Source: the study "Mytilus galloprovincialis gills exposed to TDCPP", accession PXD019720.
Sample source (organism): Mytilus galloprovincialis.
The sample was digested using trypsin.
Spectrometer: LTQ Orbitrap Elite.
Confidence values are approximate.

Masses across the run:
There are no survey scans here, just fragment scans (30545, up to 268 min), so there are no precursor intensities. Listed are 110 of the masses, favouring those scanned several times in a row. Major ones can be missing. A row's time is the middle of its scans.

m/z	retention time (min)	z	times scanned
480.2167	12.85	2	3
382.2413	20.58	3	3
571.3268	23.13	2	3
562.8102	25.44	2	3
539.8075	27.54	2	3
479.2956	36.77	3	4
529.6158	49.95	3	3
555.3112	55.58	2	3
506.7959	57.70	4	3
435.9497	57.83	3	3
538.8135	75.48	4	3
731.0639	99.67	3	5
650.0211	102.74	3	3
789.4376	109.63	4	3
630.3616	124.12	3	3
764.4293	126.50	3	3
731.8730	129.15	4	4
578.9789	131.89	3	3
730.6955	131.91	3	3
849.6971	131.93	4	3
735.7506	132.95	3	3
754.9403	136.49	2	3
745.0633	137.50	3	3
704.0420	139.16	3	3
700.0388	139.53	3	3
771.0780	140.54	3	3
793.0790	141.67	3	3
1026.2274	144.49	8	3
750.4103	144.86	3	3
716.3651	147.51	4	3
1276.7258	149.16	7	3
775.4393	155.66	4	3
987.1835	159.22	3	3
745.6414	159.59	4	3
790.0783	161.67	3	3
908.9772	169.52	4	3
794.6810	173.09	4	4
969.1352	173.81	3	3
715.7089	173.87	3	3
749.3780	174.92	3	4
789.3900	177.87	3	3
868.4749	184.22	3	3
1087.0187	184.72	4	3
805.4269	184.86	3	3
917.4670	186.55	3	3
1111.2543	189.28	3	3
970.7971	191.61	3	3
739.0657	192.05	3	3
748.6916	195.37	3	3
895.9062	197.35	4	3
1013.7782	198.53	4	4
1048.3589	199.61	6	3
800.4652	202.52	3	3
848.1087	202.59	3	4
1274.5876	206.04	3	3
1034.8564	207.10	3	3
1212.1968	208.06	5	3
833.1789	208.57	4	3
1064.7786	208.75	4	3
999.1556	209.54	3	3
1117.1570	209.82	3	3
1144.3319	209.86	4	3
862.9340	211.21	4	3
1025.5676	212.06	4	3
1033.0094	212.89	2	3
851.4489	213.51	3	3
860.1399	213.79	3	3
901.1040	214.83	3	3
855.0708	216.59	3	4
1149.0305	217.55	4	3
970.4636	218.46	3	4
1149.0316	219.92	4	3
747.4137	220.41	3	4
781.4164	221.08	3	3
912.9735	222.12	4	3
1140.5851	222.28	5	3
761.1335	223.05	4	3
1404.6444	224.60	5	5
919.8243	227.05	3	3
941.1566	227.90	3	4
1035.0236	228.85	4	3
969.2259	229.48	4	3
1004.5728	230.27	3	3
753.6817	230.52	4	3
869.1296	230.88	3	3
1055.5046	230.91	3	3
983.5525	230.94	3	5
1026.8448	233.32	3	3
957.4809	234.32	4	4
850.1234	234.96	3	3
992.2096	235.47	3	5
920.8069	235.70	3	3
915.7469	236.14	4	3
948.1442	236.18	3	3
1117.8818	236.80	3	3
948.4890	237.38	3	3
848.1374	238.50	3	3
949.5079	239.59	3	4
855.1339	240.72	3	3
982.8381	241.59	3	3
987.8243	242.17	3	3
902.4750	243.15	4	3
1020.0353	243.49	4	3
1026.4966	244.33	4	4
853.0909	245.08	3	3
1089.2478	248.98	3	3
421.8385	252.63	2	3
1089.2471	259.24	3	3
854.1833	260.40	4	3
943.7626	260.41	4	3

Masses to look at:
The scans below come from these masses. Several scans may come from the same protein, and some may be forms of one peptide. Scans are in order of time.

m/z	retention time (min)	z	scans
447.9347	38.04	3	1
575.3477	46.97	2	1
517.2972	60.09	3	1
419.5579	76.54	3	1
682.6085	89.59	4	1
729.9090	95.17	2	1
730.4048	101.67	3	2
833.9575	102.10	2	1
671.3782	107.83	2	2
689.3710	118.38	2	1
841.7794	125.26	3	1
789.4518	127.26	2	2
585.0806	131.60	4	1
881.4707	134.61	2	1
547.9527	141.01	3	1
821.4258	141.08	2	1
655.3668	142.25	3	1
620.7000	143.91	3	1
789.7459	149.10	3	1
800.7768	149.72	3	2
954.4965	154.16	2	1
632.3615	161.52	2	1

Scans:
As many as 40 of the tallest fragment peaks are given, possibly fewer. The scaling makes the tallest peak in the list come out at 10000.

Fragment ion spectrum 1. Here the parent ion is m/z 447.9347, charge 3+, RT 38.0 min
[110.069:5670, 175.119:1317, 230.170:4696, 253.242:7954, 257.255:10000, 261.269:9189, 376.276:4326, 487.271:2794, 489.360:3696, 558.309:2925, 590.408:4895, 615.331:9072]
Proposed peptide: [+229.1629]-EQAGHTLK[+229.1629]
ID confidence: 99%
Fragment matches: 110.07 imm. H, 230.17 intact tag, 376.28 y1, 487.27 b2, 489.36 y2, 558.31 b3, 590.41 y3, 615.33 b4

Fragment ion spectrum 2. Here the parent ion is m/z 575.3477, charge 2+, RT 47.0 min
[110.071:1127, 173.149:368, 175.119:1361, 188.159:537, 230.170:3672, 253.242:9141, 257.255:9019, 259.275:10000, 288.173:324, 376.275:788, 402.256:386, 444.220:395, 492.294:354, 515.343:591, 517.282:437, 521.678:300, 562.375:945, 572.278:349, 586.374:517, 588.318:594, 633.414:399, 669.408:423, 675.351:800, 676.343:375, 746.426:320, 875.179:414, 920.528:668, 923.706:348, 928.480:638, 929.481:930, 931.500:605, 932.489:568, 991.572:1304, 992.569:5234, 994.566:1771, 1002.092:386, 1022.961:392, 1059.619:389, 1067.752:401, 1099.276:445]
Proposed peptide: [+229.1629]-GTEASVK[+229.1629]
ID confidence: 90%
Fragment matches: 230.17 intact tag, 376.28 y1, 517.28 b3, 562.38 y3, 588.32 b4, 633.41 y4, 675.35 b5

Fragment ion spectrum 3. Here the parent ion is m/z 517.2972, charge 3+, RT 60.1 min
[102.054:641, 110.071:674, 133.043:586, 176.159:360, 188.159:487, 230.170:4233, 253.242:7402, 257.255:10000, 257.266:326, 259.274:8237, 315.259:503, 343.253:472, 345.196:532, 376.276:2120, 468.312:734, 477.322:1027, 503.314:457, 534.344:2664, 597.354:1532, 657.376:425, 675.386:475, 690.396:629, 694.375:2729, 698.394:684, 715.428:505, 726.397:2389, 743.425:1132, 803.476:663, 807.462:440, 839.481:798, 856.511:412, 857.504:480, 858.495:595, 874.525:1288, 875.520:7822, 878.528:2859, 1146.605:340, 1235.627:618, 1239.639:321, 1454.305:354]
Proposed peptide: [+229.1629]-RVEEIC[+57.0215]GTK[+229.1629]
ID confidence: 99%
Fragment matches: 102.05 imm. E, 133.04 imm. C(cam), 230.17 intact tag, 376.28 y1, 468.31 b2-NH3, 477.32 y2, 534.34 y3, 597.35 b3-NH3, 694.38 y4, 715.43 a4, 726.40 b4-NH3, 743.43 b4, 807.46 y5, 839.48 b5-NH3, 856.51 b5, 1146.61 y8-H2O

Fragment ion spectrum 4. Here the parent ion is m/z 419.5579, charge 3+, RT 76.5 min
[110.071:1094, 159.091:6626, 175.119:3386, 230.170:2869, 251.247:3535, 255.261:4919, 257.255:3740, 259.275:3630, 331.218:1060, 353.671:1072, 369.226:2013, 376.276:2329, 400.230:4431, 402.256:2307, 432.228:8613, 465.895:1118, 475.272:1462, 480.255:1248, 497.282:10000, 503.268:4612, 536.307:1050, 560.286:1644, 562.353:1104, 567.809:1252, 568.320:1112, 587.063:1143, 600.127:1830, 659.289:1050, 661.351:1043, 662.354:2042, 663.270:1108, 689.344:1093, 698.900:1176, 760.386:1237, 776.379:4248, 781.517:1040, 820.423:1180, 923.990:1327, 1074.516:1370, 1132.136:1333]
Proposed peptide: [+229.1629]-SDAWAPPQR
ID confidence: 99%
Fragment matches: 159.09 imm. W, 175.12 y1, 230.17 intact tag, 400.23 y3, 432.23 b2, 475.27 a3, 480.26 y4-NH3, 497.28 y4, 503.27 b3, 568.32 y5, 661.35 a4, 689.34 b4, 760.39 b5

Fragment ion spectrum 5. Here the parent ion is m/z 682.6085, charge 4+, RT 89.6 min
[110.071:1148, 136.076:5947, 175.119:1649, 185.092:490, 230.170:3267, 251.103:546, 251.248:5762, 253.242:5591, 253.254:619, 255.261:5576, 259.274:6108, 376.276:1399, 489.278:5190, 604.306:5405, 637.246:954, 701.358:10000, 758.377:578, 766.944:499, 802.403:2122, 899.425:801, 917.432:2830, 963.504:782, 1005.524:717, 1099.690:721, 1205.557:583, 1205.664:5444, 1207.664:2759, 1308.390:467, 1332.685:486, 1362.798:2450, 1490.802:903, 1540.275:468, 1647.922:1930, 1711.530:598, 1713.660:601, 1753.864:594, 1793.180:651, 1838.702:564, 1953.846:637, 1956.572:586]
Proposed peptide: [+229.1629]-RK[+229.1629]EINVYGNDYDTPDGTGVR
ID confidence: 85%
Other contenders: [+229.1629]-RK[+229.1629]ELNVYGNDYDTPDGTGVR [5%]
Leucine and isoleucine cannot be told apart here.
Fragment matches, assuming the first: 136.08 imm. Y, 175.12 y1, 230.17 intact tag, 489.28 y5, 604.31 y6, 701.36 y7, 766.94 b9^2, 802.40 y8, 899.43 y9-H2O, 917.43 y9, 963.50 b12^2, 1005.52 b13-NH3^2, 1099.69 b5, 1647.92 b10

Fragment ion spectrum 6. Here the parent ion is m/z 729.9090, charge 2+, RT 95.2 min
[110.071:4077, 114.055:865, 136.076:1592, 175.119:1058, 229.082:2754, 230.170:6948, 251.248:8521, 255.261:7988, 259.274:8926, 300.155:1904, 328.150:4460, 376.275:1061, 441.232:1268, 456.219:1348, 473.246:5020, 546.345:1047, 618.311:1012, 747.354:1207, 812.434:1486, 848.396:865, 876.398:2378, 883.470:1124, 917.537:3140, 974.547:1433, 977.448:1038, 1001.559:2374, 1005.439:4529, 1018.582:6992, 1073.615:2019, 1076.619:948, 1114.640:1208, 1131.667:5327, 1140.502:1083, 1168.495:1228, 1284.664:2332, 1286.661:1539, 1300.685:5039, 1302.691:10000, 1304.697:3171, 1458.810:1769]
Proposed peptide: [+42.0106]-ADVLTSK[+229.1629]PGSGR
ID confidence: 99%
Fragment matches: 114.06 b1, 175.12 y1, 229.08 b2, 230.17 intact tag, 300.16 a3, 328.15 b3, 441.23 b4, 456.22 y5-NH3, 473.25 y5, 546.35 int. TSK[+229.1629], 917.54 y7, 1001.56 y8-NH3, 1018.58 y8, 1114.64 y9-NH3, 1131.67 y9, 1458.81 parent
Likely also present: [+229.1629]-QMEEEEYHASFDSK[+229.1629], 3+, precursor 730.01. Ions: 376.28 y1, 618.31 b3, 747.35 b4, 812.43 y5, 876.40 b5, 883.47 y6, 1005.44 b6, 1168.50 b7

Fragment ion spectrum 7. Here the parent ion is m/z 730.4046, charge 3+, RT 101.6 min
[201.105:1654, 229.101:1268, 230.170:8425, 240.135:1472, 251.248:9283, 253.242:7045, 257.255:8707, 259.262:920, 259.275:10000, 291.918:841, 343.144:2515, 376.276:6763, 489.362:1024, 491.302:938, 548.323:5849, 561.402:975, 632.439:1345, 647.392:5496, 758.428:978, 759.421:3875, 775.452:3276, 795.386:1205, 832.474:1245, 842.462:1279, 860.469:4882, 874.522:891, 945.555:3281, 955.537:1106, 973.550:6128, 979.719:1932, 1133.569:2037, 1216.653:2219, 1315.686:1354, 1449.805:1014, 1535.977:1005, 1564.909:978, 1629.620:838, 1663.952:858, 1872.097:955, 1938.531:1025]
Proposed peptide: TNK[+229.1629]GETLPMNVQVGDK[+229.1629]
ID confidence: 99%
Fragment matches: 230.17 intact tag, 343.14 int. PMN, 376.28 y1, 491.30 y2, 548.32 y3, 647.39 y4, 758.43 y5-NH3, 759.42 b5, 775.45 y5, 832.47 a6, 842.46 b6-H2O, 860.47 b6, 874.52 y6, 945.56 a7, 955.54 b7-H2O, 973.55 b7, 1216.65 y9, 1315.69 b10

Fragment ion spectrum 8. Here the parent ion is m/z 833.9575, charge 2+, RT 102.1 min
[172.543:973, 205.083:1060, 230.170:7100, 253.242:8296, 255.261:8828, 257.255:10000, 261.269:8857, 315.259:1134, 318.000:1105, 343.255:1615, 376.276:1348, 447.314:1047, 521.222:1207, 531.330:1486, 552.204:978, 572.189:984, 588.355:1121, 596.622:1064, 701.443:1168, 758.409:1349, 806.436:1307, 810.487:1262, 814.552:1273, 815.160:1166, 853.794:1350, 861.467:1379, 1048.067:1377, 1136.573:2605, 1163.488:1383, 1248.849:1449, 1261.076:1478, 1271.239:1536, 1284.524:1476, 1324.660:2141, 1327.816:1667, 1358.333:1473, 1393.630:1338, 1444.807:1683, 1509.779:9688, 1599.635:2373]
Proposed peptide: [+229.1629]-LSTGLC[+57.0215]ETEAK[+229.1629]
ID confidence: 99%
Fragment matches: 230.17 intact tag, 315.26 a1, 343.26 b1, 376.28 y1, 447.31 y2, 531.33 b3, 588.36 b4, 701.44 b5, 806.44 y5, 861.47 b6, 1136.57 y8, 1324.66 y10

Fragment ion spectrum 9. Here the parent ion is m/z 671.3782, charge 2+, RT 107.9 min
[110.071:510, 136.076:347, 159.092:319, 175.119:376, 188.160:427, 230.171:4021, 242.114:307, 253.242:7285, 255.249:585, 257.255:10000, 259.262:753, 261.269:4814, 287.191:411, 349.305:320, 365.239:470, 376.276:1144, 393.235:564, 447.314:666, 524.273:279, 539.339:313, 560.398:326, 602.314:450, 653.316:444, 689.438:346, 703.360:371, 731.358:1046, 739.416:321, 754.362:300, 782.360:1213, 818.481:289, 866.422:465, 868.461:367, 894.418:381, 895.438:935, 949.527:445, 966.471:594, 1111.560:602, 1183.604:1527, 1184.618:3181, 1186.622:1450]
Proposed peptide: [+229.1629]-YMEEIAK[+229.1629]
ID confidence: 99%
Fragment matches: 136.08 imm. Y, 230.17 intact tag, 365.24 a1, 376.28 y1, 393.24 b1, 447.31 y2, 524.27 b2, 560.40 y3, 653.32 b3, 689.44 y4, 754.36 a4, 782.36 b4, 818.48 y5, 895.44 b5, 949.53 y6, 966.47 b6

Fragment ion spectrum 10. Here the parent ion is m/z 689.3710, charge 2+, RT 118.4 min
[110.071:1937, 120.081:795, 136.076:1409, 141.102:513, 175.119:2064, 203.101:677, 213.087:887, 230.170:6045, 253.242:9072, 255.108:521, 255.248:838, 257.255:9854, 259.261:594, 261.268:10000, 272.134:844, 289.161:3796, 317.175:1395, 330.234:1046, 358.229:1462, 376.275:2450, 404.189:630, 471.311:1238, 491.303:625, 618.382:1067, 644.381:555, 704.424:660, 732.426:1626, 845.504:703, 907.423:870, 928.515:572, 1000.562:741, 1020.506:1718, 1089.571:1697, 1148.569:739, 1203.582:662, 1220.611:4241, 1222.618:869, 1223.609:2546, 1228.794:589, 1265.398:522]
Proposed peptide: [+229.1629]-QLFNIEDNR
ID confidence: 99%
Fragment matches: 120.08 imm. F, 175.12 y1, 230.17 intact tag, 272.13 y2-NH3, 289.16 y2, 330.23 a1, 358.23 b1, 404.19 y3, 471.31 b2, 618.38 b3, 704.42 a4, 732.43 b4, 845.50 b5, 907.42 y7, 1020.51 y8, 1089.57 b7

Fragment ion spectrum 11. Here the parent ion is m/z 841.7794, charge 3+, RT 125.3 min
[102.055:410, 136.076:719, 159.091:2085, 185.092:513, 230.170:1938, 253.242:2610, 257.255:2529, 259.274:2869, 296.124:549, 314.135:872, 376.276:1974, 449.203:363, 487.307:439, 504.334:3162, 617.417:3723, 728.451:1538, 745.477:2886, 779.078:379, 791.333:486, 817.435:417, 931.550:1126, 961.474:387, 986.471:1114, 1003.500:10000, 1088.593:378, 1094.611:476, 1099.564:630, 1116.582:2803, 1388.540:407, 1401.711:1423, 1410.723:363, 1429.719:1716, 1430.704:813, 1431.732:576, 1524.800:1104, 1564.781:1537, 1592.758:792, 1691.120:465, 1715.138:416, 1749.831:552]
Proposed peptide: [+229.1629]-RSETNADLPSEYWQIQK[+229.1629]
ID confidence: 99%
Fragment matches: 102.06 imm. E, 136.08 imm. Y, 159.09 imm. W, 185.09 int. PS, 230.17 intact tag, 296.12 int. PSE-H2O, 314.14 int. PSE, 376.28 y1, 487.31 y2-NH3, 504.33 y2, 617.42 y3, 728.45 y4-NH3, 745.48 y4, 791.33 int. PSEYWQ, 817.44 b5, 931.55 y5, 986.47 b7-NH3, 1003.50 b7, 1088.59 a8, 1094.61 y6, 1099.56 b8-NH3, 1116.58 b8, 1401.71 a11, 1429.72 b11

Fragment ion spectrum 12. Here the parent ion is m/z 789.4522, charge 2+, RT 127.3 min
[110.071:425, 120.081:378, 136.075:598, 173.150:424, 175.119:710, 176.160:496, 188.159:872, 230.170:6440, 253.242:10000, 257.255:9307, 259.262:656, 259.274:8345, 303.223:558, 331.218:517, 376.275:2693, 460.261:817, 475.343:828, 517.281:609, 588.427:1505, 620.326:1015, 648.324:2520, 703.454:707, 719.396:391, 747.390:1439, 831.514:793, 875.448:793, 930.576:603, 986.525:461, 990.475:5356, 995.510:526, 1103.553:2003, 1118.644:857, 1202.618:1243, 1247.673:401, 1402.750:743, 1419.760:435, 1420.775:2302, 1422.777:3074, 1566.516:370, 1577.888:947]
Proposed peptide: [+229.1629]-TEGMVQDLVK[+229.1629]
ID confidence: 99%
Fragment matches: 230.17 intact tag, 303.22 a1, 331.22 b1, 376.28 y1, 460.26 b2, 475.34 y2, 517.28 b3, 588.43 y3, 620.33 a4, 648.32 b4, 703.45 y4, 719.40 a5, 747.39 b5, 831.51 y5, 875.45 b6, 930.58 y6, 990.48 b7, 1103.55 b8, 1118.64 y8, 1202.62 b9, 1577.89 parent

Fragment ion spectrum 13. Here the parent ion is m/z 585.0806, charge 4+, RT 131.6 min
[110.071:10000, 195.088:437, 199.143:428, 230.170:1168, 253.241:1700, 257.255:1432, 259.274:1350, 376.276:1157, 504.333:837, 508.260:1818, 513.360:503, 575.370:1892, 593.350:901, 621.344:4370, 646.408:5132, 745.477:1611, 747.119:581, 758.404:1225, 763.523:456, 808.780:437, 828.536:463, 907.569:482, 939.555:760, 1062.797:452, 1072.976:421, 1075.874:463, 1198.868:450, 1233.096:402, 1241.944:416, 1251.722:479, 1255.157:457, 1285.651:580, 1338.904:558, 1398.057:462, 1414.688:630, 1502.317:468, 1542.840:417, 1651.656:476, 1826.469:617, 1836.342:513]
Proposed peptide: [+229.1629]-DYIHVEDLAIGHVAAQK[+229.1629]
ID confidence: 99%
Fragment matches: 110.07 imm. H, 195.09 int. GH, 230.17 intact tag, 376.28 y1, 504.33 y2, 508.26 b2, 575.37 y3, 593.35 a3, 621.34 b3, 646.41 y4, 745.48 y5, 758.40 b4, 939.56 y7, 1285.65 b9

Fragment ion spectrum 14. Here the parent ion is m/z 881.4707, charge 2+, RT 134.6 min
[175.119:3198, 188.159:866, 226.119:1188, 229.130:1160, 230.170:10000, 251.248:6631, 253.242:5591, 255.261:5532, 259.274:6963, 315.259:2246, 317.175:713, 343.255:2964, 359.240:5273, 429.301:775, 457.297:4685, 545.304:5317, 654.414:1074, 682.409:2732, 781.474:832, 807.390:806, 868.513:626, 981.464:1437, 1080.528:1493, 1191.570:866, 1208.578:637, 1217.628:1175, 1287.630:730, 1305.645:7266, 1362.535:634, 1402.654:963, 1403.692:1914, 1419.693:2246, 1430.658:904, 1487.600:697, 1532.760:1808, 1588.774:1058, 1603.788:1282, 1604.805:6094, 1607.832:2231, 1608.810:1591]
Proposed peptide: [+229.1629]-LNPQVSSFDADIAR
ID confidence: 99%
Fragment matches: 175.12 y1, 226.12 int. PQ, 229.13 y2-NH3, 230.17 intact tag, 315.26 a1, 343.26 b1, 359.24 y3, 429.30 a2, 457.30 b2, 545.30 y5, 654.41 a4, 682.41 b4, 781.47 b5, 807.39 y7, 868.51 b6, 981.46 y9, 1080.53 y10, 1191.57 y11-NH3, 1208.58 y11, 1217.63 b9, 1287.63 y12-H2O, 1305.65 y12, 1402.65 y13-NH3, 1403.69 b11, 1419.69 y13

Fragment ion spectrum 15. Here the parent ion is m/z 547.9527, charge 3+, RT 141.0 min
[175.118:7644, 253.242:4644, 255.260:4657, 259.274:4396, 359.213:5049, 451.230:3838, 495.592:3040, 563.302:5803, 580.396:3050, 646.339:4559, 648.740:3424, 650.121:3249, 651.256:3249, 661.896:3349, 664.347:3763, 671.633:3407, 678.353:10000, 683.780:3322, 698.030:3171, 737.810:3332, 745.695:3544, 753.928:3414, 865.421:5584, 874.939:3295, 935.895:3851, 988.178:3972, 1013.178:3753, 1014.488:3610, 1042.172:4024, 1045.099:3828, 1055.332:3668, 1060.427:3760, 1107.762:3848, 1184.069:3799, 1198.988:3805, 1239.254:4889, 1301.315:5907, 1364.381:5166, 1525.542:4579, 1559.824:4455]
Proposed peptide: [+229.1629]-EFGTSGGVNLFER
ID confidence: 99%
Fragment matches: 175.12 y1, 359.21 b1, 451.23 y3, 563.30 b3, 646.34 b4-H2O, 664.35 b4, 678.35 y5, 865.42 b7

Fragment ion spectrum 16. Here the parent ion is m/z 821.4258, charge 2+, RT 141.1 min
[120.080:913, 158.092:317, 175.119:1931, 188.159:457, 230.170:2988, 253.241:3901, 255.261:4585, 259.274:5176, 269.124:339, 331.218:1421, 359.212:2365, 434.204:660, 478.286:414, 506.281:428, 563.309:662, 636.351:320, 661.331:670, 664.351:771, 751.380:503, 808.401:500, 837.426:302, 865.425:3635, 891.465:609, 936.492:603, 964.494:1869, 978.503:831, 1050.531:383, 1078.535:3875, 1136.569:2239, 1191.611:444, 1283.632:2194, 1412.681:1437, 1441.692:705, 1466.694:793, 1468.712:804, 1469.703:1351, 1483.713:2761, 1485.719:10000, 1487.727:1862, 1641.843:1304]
Same neutral mass as scan 15, in a different charge state and at about the same time. Recurring here: scan 15's b1, b4, b7 and y1.
Proposed peptide: [+229.1629]-EFGTSGGVNLFER
ID confidence: 99%
Fragment matches: 120.08 imm. F, 158.09 y1-NH3, 175.12 y1, 230.17 intact tag, 331.22 a1, 359.21 b1, 434.20 y3-NH3, 478.29 a2, 506.28 b2, 636.35 a4, 661.33 y5-NH3, 664.35 b4, 751.38 b5, 808.40 b6, 837.43 a7, 865.43 b7, 891.47 y8, 936.49 a8, 964.49 b8, 978.50 y9, 1078.54 b9, 1136.57 y11, 1191.61 b10, 1283.63 y12, 1641.84 parent

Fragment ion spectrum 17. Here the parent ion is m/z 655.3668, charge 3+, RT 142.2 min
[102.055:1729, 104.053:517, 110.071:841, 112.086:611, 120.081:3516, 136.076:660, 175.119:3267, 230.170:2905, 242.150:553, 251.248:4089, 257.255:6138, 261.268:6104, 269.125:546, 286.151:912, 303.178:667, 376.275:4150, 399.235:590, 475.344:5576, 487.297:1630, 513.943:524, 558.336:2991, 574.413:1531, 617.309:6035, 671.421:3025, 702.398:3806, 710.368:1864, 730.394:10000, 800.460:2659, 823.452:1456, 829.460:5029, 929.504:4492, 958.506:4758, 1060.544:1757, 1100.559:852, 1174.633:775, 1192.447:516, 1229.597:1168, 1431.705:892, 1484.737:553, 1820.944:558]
Proposed peptide: [+229.1629]-DASGGLVEFGNNVVK[+229.1629]
ID confidence: 99%
Fragment matches: 102.06 imm. E, 120.08 imm. F, 230.17 intact tag, 376.28 y1, 475.34 y2, 574.41 y3, 617.31 b5, 702.40 a6, 730.39 b6, 829.46 b7, 958.51 b8
Likely also present: [+229.1629]-M[+15.9949]REELMEELAALQR, 3+, precursor 655.34. Ions: 175.12 y1, 303.18 y2, 487.30 y4, 558.34 y5, 671.42 y6, 800.46 y7, 929.50 y8, 1060.54 y9, 1431.71 y12

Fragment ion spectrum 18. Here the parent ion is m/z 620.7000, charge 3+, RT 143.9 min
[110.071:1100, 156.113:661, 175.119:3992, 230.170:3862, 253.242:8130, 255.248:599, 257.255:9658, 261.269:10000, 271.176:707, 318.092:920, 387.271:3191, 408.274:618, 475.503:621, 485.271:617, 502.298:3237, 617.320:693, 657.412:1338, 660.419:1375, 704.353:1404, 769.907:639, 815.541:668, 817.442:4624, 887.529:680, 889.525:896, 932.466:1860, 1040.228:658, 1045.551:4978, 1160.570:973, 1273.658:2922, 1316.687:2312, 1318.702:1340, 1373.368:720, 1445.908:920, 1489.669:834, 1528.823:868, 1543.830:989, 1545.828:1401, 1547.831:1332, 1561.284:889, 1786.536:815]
Proposed peptide: [+229.1629]-K[+229.1629]LDLDLSDDVIR
ID confidence: 99%
Fragment matches: 175.12 y1, 230.17 intact tag, 271.18 y2-NH3, 318.09 int. SDD, 387.27 y3, 408.27 b3^2, 485.27 y4-NH3, 502.30 y4, 617.32 y5, 704.35 y6, 815.54 b3, 817.44 y7, 932.47 y8, 1045.55 y9, 1160.57 y10, 1273.66 y11

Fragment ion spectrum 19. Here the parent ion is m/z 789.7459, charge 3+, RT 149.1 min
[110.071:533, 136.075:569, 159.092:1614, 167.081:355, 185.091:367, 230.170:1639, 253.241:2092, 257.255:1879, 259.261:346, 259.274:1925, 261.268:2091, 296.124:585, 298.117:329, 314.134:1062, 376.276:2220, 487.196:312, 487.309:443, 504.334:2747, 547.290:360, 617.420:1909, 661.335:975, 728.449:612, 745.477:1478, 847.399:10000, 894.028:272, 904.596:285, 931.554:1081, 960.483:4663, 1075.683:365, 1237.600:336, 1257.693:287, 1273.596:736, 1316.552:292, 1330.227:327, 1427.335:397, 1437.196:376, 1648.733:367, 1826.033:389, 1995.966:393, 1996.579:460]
Compared with scan 11, the neutral mass is about 156.10 Da lighter. Recurring here: that scan's y1, y2, y3, y4 and y5. Shifted by that mass: scan 11's b5 to 661.34 (b4 here), b7 to 847.40 (b6 here), b8 to 960.48 (b7 here).
Proposed peptide: [+229.1629]-SETNADLPSEYWQIQK[+229.1629]
ID confidence: 99%
Fragment matches: 136.08 imm. Y, 159.09 imm. W, 167.08 int. PS-H2O, 185.09 int. PS, 230.17 intact tag, 296.12 int. PSE-H2O, 314.13 int. PSE, 376.28 y1, 487.31 y2-NH3, 504.33 y2, 547.29 b3, 617.42 y3, 661.34 b4, 728.45 y4-NH3, 745.48 y4, 847.40 b6, 931.55 y5, 960.48 b7

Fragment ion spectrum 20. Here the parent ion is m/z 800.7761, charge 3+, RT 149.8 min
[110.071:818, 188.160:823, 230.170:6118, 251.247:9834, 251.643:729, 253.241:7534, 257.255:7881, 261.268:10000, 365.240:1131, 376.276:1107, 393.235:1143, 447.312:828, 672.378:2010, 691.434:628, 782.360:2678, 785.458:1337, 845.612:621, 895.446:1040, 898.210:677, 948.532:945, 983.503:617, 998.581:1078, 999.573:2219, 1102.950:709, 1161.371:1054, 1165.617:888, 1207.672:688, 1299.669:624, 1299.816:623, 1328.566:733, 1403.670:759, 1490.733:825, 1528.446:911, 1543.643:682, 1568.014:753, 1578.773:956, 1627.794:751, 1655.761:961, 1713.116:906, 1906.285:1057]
Relative to scan 9, the neutral mass is about 1058.56 Da heavier. Shared peaks include that scan's b1, b4, b5, y1 and y2.
Proposed peptide: [+229.1629]-YMEEIAK[+229.1629]EQEMLAK[+229.1629]
ID confidence: 90%
Fragment matches: 230.17 intact tag, 365.24 a1, 376.28 y1, 393.24 b1, 447.31 y2, 691.43 y4, 782.36 b4, 895.45 b5, 948.53 y6

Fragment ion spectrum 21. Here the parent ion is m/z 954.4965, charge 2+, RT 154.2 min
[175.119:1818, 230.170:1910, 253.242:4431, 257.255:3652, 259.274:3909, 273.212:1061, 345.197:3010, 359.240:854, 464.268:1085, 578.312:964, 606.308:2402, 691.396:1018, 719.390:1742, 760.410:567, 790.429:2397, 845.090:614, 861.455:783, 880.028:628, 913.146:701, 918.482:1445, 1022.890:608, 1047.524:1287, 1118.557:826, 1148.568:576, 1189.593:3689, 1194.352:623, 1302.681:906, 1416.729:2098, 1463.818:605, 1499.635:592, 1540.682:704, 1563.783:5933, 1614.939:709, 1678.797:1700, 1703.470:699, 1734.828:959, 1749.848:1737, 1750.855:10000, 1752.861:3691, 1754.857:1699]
Proposed peptide: [+229.1629]-DFNLAQETC[+57.0215]QLAIR
ID confidence: 99%
Fragment matches: 175.12 y1, 230.17 intact tag, 345.20 b1, 359.24 y3, 464.27 a2, 578.31 a3, 606.31 b3, 691.40 a4, 719.39 b4, 760.41 y6, 790.43 b5, 861.46 y7, 918.48 b6, 1047.52 b7, 1118.56 y9, 1148.57 b8, 1189.59 y10, 1302.68 y11, 1416.73 y12, 1563.78 y13

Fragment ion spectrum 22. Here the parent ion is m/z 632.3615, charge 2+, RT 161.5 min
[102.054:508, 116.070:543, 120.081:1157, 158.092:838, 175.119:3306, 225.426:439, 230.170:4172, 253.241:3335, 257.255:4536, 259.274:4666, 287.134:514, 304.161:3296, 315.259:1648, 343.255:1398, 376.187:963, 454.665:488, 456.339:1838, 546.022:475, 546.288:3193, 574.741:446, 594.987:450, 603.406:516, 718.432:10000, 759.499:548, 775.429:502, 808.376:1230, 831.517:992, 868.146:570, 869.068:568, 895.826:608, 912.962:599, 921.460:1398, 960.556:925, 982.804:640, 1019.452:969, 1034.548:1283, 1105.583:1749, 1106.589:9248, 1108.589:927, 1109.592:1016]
Proposed peptide: [+229.1629]-LLFDIEER
ID confidence: 99%
Fragment matches: 102.05 imm. E, 120.08 imm. F, 158.09 y1-NH3, 175.12 y1, 230.17 intact tag, 287.13 y2-NH3, 304.16 y2, 315.26 a1, 343.26 b1, 376.19 int. LFD, 456.34 b2, 546.29 y4, 603.41 b3, 718.43 b4, 808.38 y6, 831.52 b5, 921.46 y7, 960.56 b6

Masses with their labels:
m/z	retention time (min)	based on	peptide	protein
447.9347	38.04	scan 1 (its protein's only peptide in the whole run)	[+229.1629]-EQAGHTLK[+229.1629]	Outer membrane protein insertion porin family (A0A8B6BL78) (rests on one peptide)
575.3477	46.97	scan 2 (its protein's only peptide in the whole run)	[+229.1629]-GTEASVK[+229.1629]	Eukaryotic translation initiation factor 2A (A0A8B6EZ91) (rests on one peptide)
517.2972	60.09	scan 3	[+229.1629]-RVEEIC[+57.0215]GTK[+229.1629]	UDP-glucose 4-epimerase (A0A8B6EYS4)
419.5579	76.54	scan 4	[+229.1629]-SDAWAPPQR	Uncharacterized protein (A0A8B6F9E0)
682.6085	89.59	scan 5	[+229.1629]-RK[+229.1629]EINVYGNDYDTPDGTGVR	UDP-glucose 4-epimerase (A0A8B6EYS4)
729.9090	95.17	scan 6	[+42.0106]-ADVLTSK[+229.1629]PGSGR	EF-hand domain-containing protein (A0A8B6G050)
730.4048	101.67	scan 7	TNK[+229.1629]GETLPMNVQVGDK[+229.1629]	10 kDa heat shock protein, mitochondrial (A0A8B6GRZ3)
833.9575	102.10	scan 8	[+229.1629]-LSTGLC[+57.0215]ETEAK[+229.1629]	Dynein heavy chain, axonemal (A0A8B6HBF9)
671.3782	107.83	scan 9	[+229.1629]-YMEEIAK[+229.1629]	U-box domain-containing protein (A0A8B6HT28)
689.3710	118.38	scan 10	[+229.1629]-QLFNIEDNR	EF-hand domain-containing protein (A0A8B6G050)
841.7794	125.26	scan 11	[+229.1629]-RSETNADLPSEYWQIQK[+229.1629]	U-box domain-containing protein (A0A8B6HT28)
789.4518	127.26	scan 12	[+229.1629]-TEGMVQDLVK[+229.1629]	U-box domain-containing protein (A0A8B6HT28)
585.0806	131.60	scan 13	[+229.1629]-DYIHVEDLAIGHVAAQK[+229.1629]	UDP-glucose 4-epimerase (A0A8B6EYS4)
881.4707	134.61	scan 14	[+229.1629]-LNPQVSSFDADIAR	Dynein heavy chain, axonemal (A0A8B6HBF9)
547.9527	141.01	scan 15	[+229.1629]-EFGTSGGVNLFER	Uncharacterized protein (A0A8B6F9E0)
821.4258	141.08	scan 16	[+229.1629]-EFGTSGGVNLFER	Uncharacterized protein (A0A8B6F9E0)
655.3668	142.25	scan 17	[+229.1629]-DASGGLVEFGNNVVK[+229.1629]	Integrin alpha 9 (A0A8B6HJY6)
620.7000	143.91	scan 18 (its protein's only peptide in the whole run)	[+229.1629]-K[+229.1629]LDLDLSDDVIR	CH-like domain-containing protein (A0A409V6D6) (rests on one peptide)
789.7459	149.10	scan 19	[+229.1629]-SETNADLPSEYWQIQK[+229.1629]	U-box domain-containing protein (A0A8B6HT28)
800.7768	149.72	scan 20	[+229.1629]-YMEEIAK[+229.1629]EQEMLAK[+229.1629]	U-box domain-containing protein (A0A8B6HT28)
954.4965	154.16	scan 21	[+229.1629]-DFNLAQETC[+57.0215]QLAIR	U-box domain-containing protein (A0A8B6HT28)
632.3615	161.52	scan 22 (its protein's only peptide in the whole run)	[+229.1629]-LLFDIEER	Myosin I (A0A8B6BF42) (rests on one peptide)

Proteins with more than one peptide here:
- Scans 3, 5 and 13: 3 peptides of UDP-glucose 4-epimerase (MGAL_10B002216, A0A8B6EYS4). These scans cover residues 74-82 and 243-279 of its 374 residues.
- Scans 4, 15 and 16: 2 peptides of Uncharacterized protein (MGAL_10B070356, A0A8B6F9E0). These scans cover residues 33-45 and 158-166 of its 205 residues.
- Scans 6 and 10: 2 peptides of EF-hand domain-containing protein (MGAL_10B057495, A0A8B6G050). These scans cover residues 2-13 and 194-202 of its 777 residues.
- Scans 8 and 14: 2 peptides of Dynein heavy chain, axonemal (MGAL_10B063052, A0A8B6HBF9). These scans cover residues 1081-1094 and 1182-1192 of its 2006 residues.
- Scans 9, 11, 12, 19, 20 and 21: 6 peptides of U-box domain-containing protein (MGAL_10B000890, A0A8B6HT28). These scans cover residues 161-174, 464-480, 502-515 and 692-701 of its 1065 residues.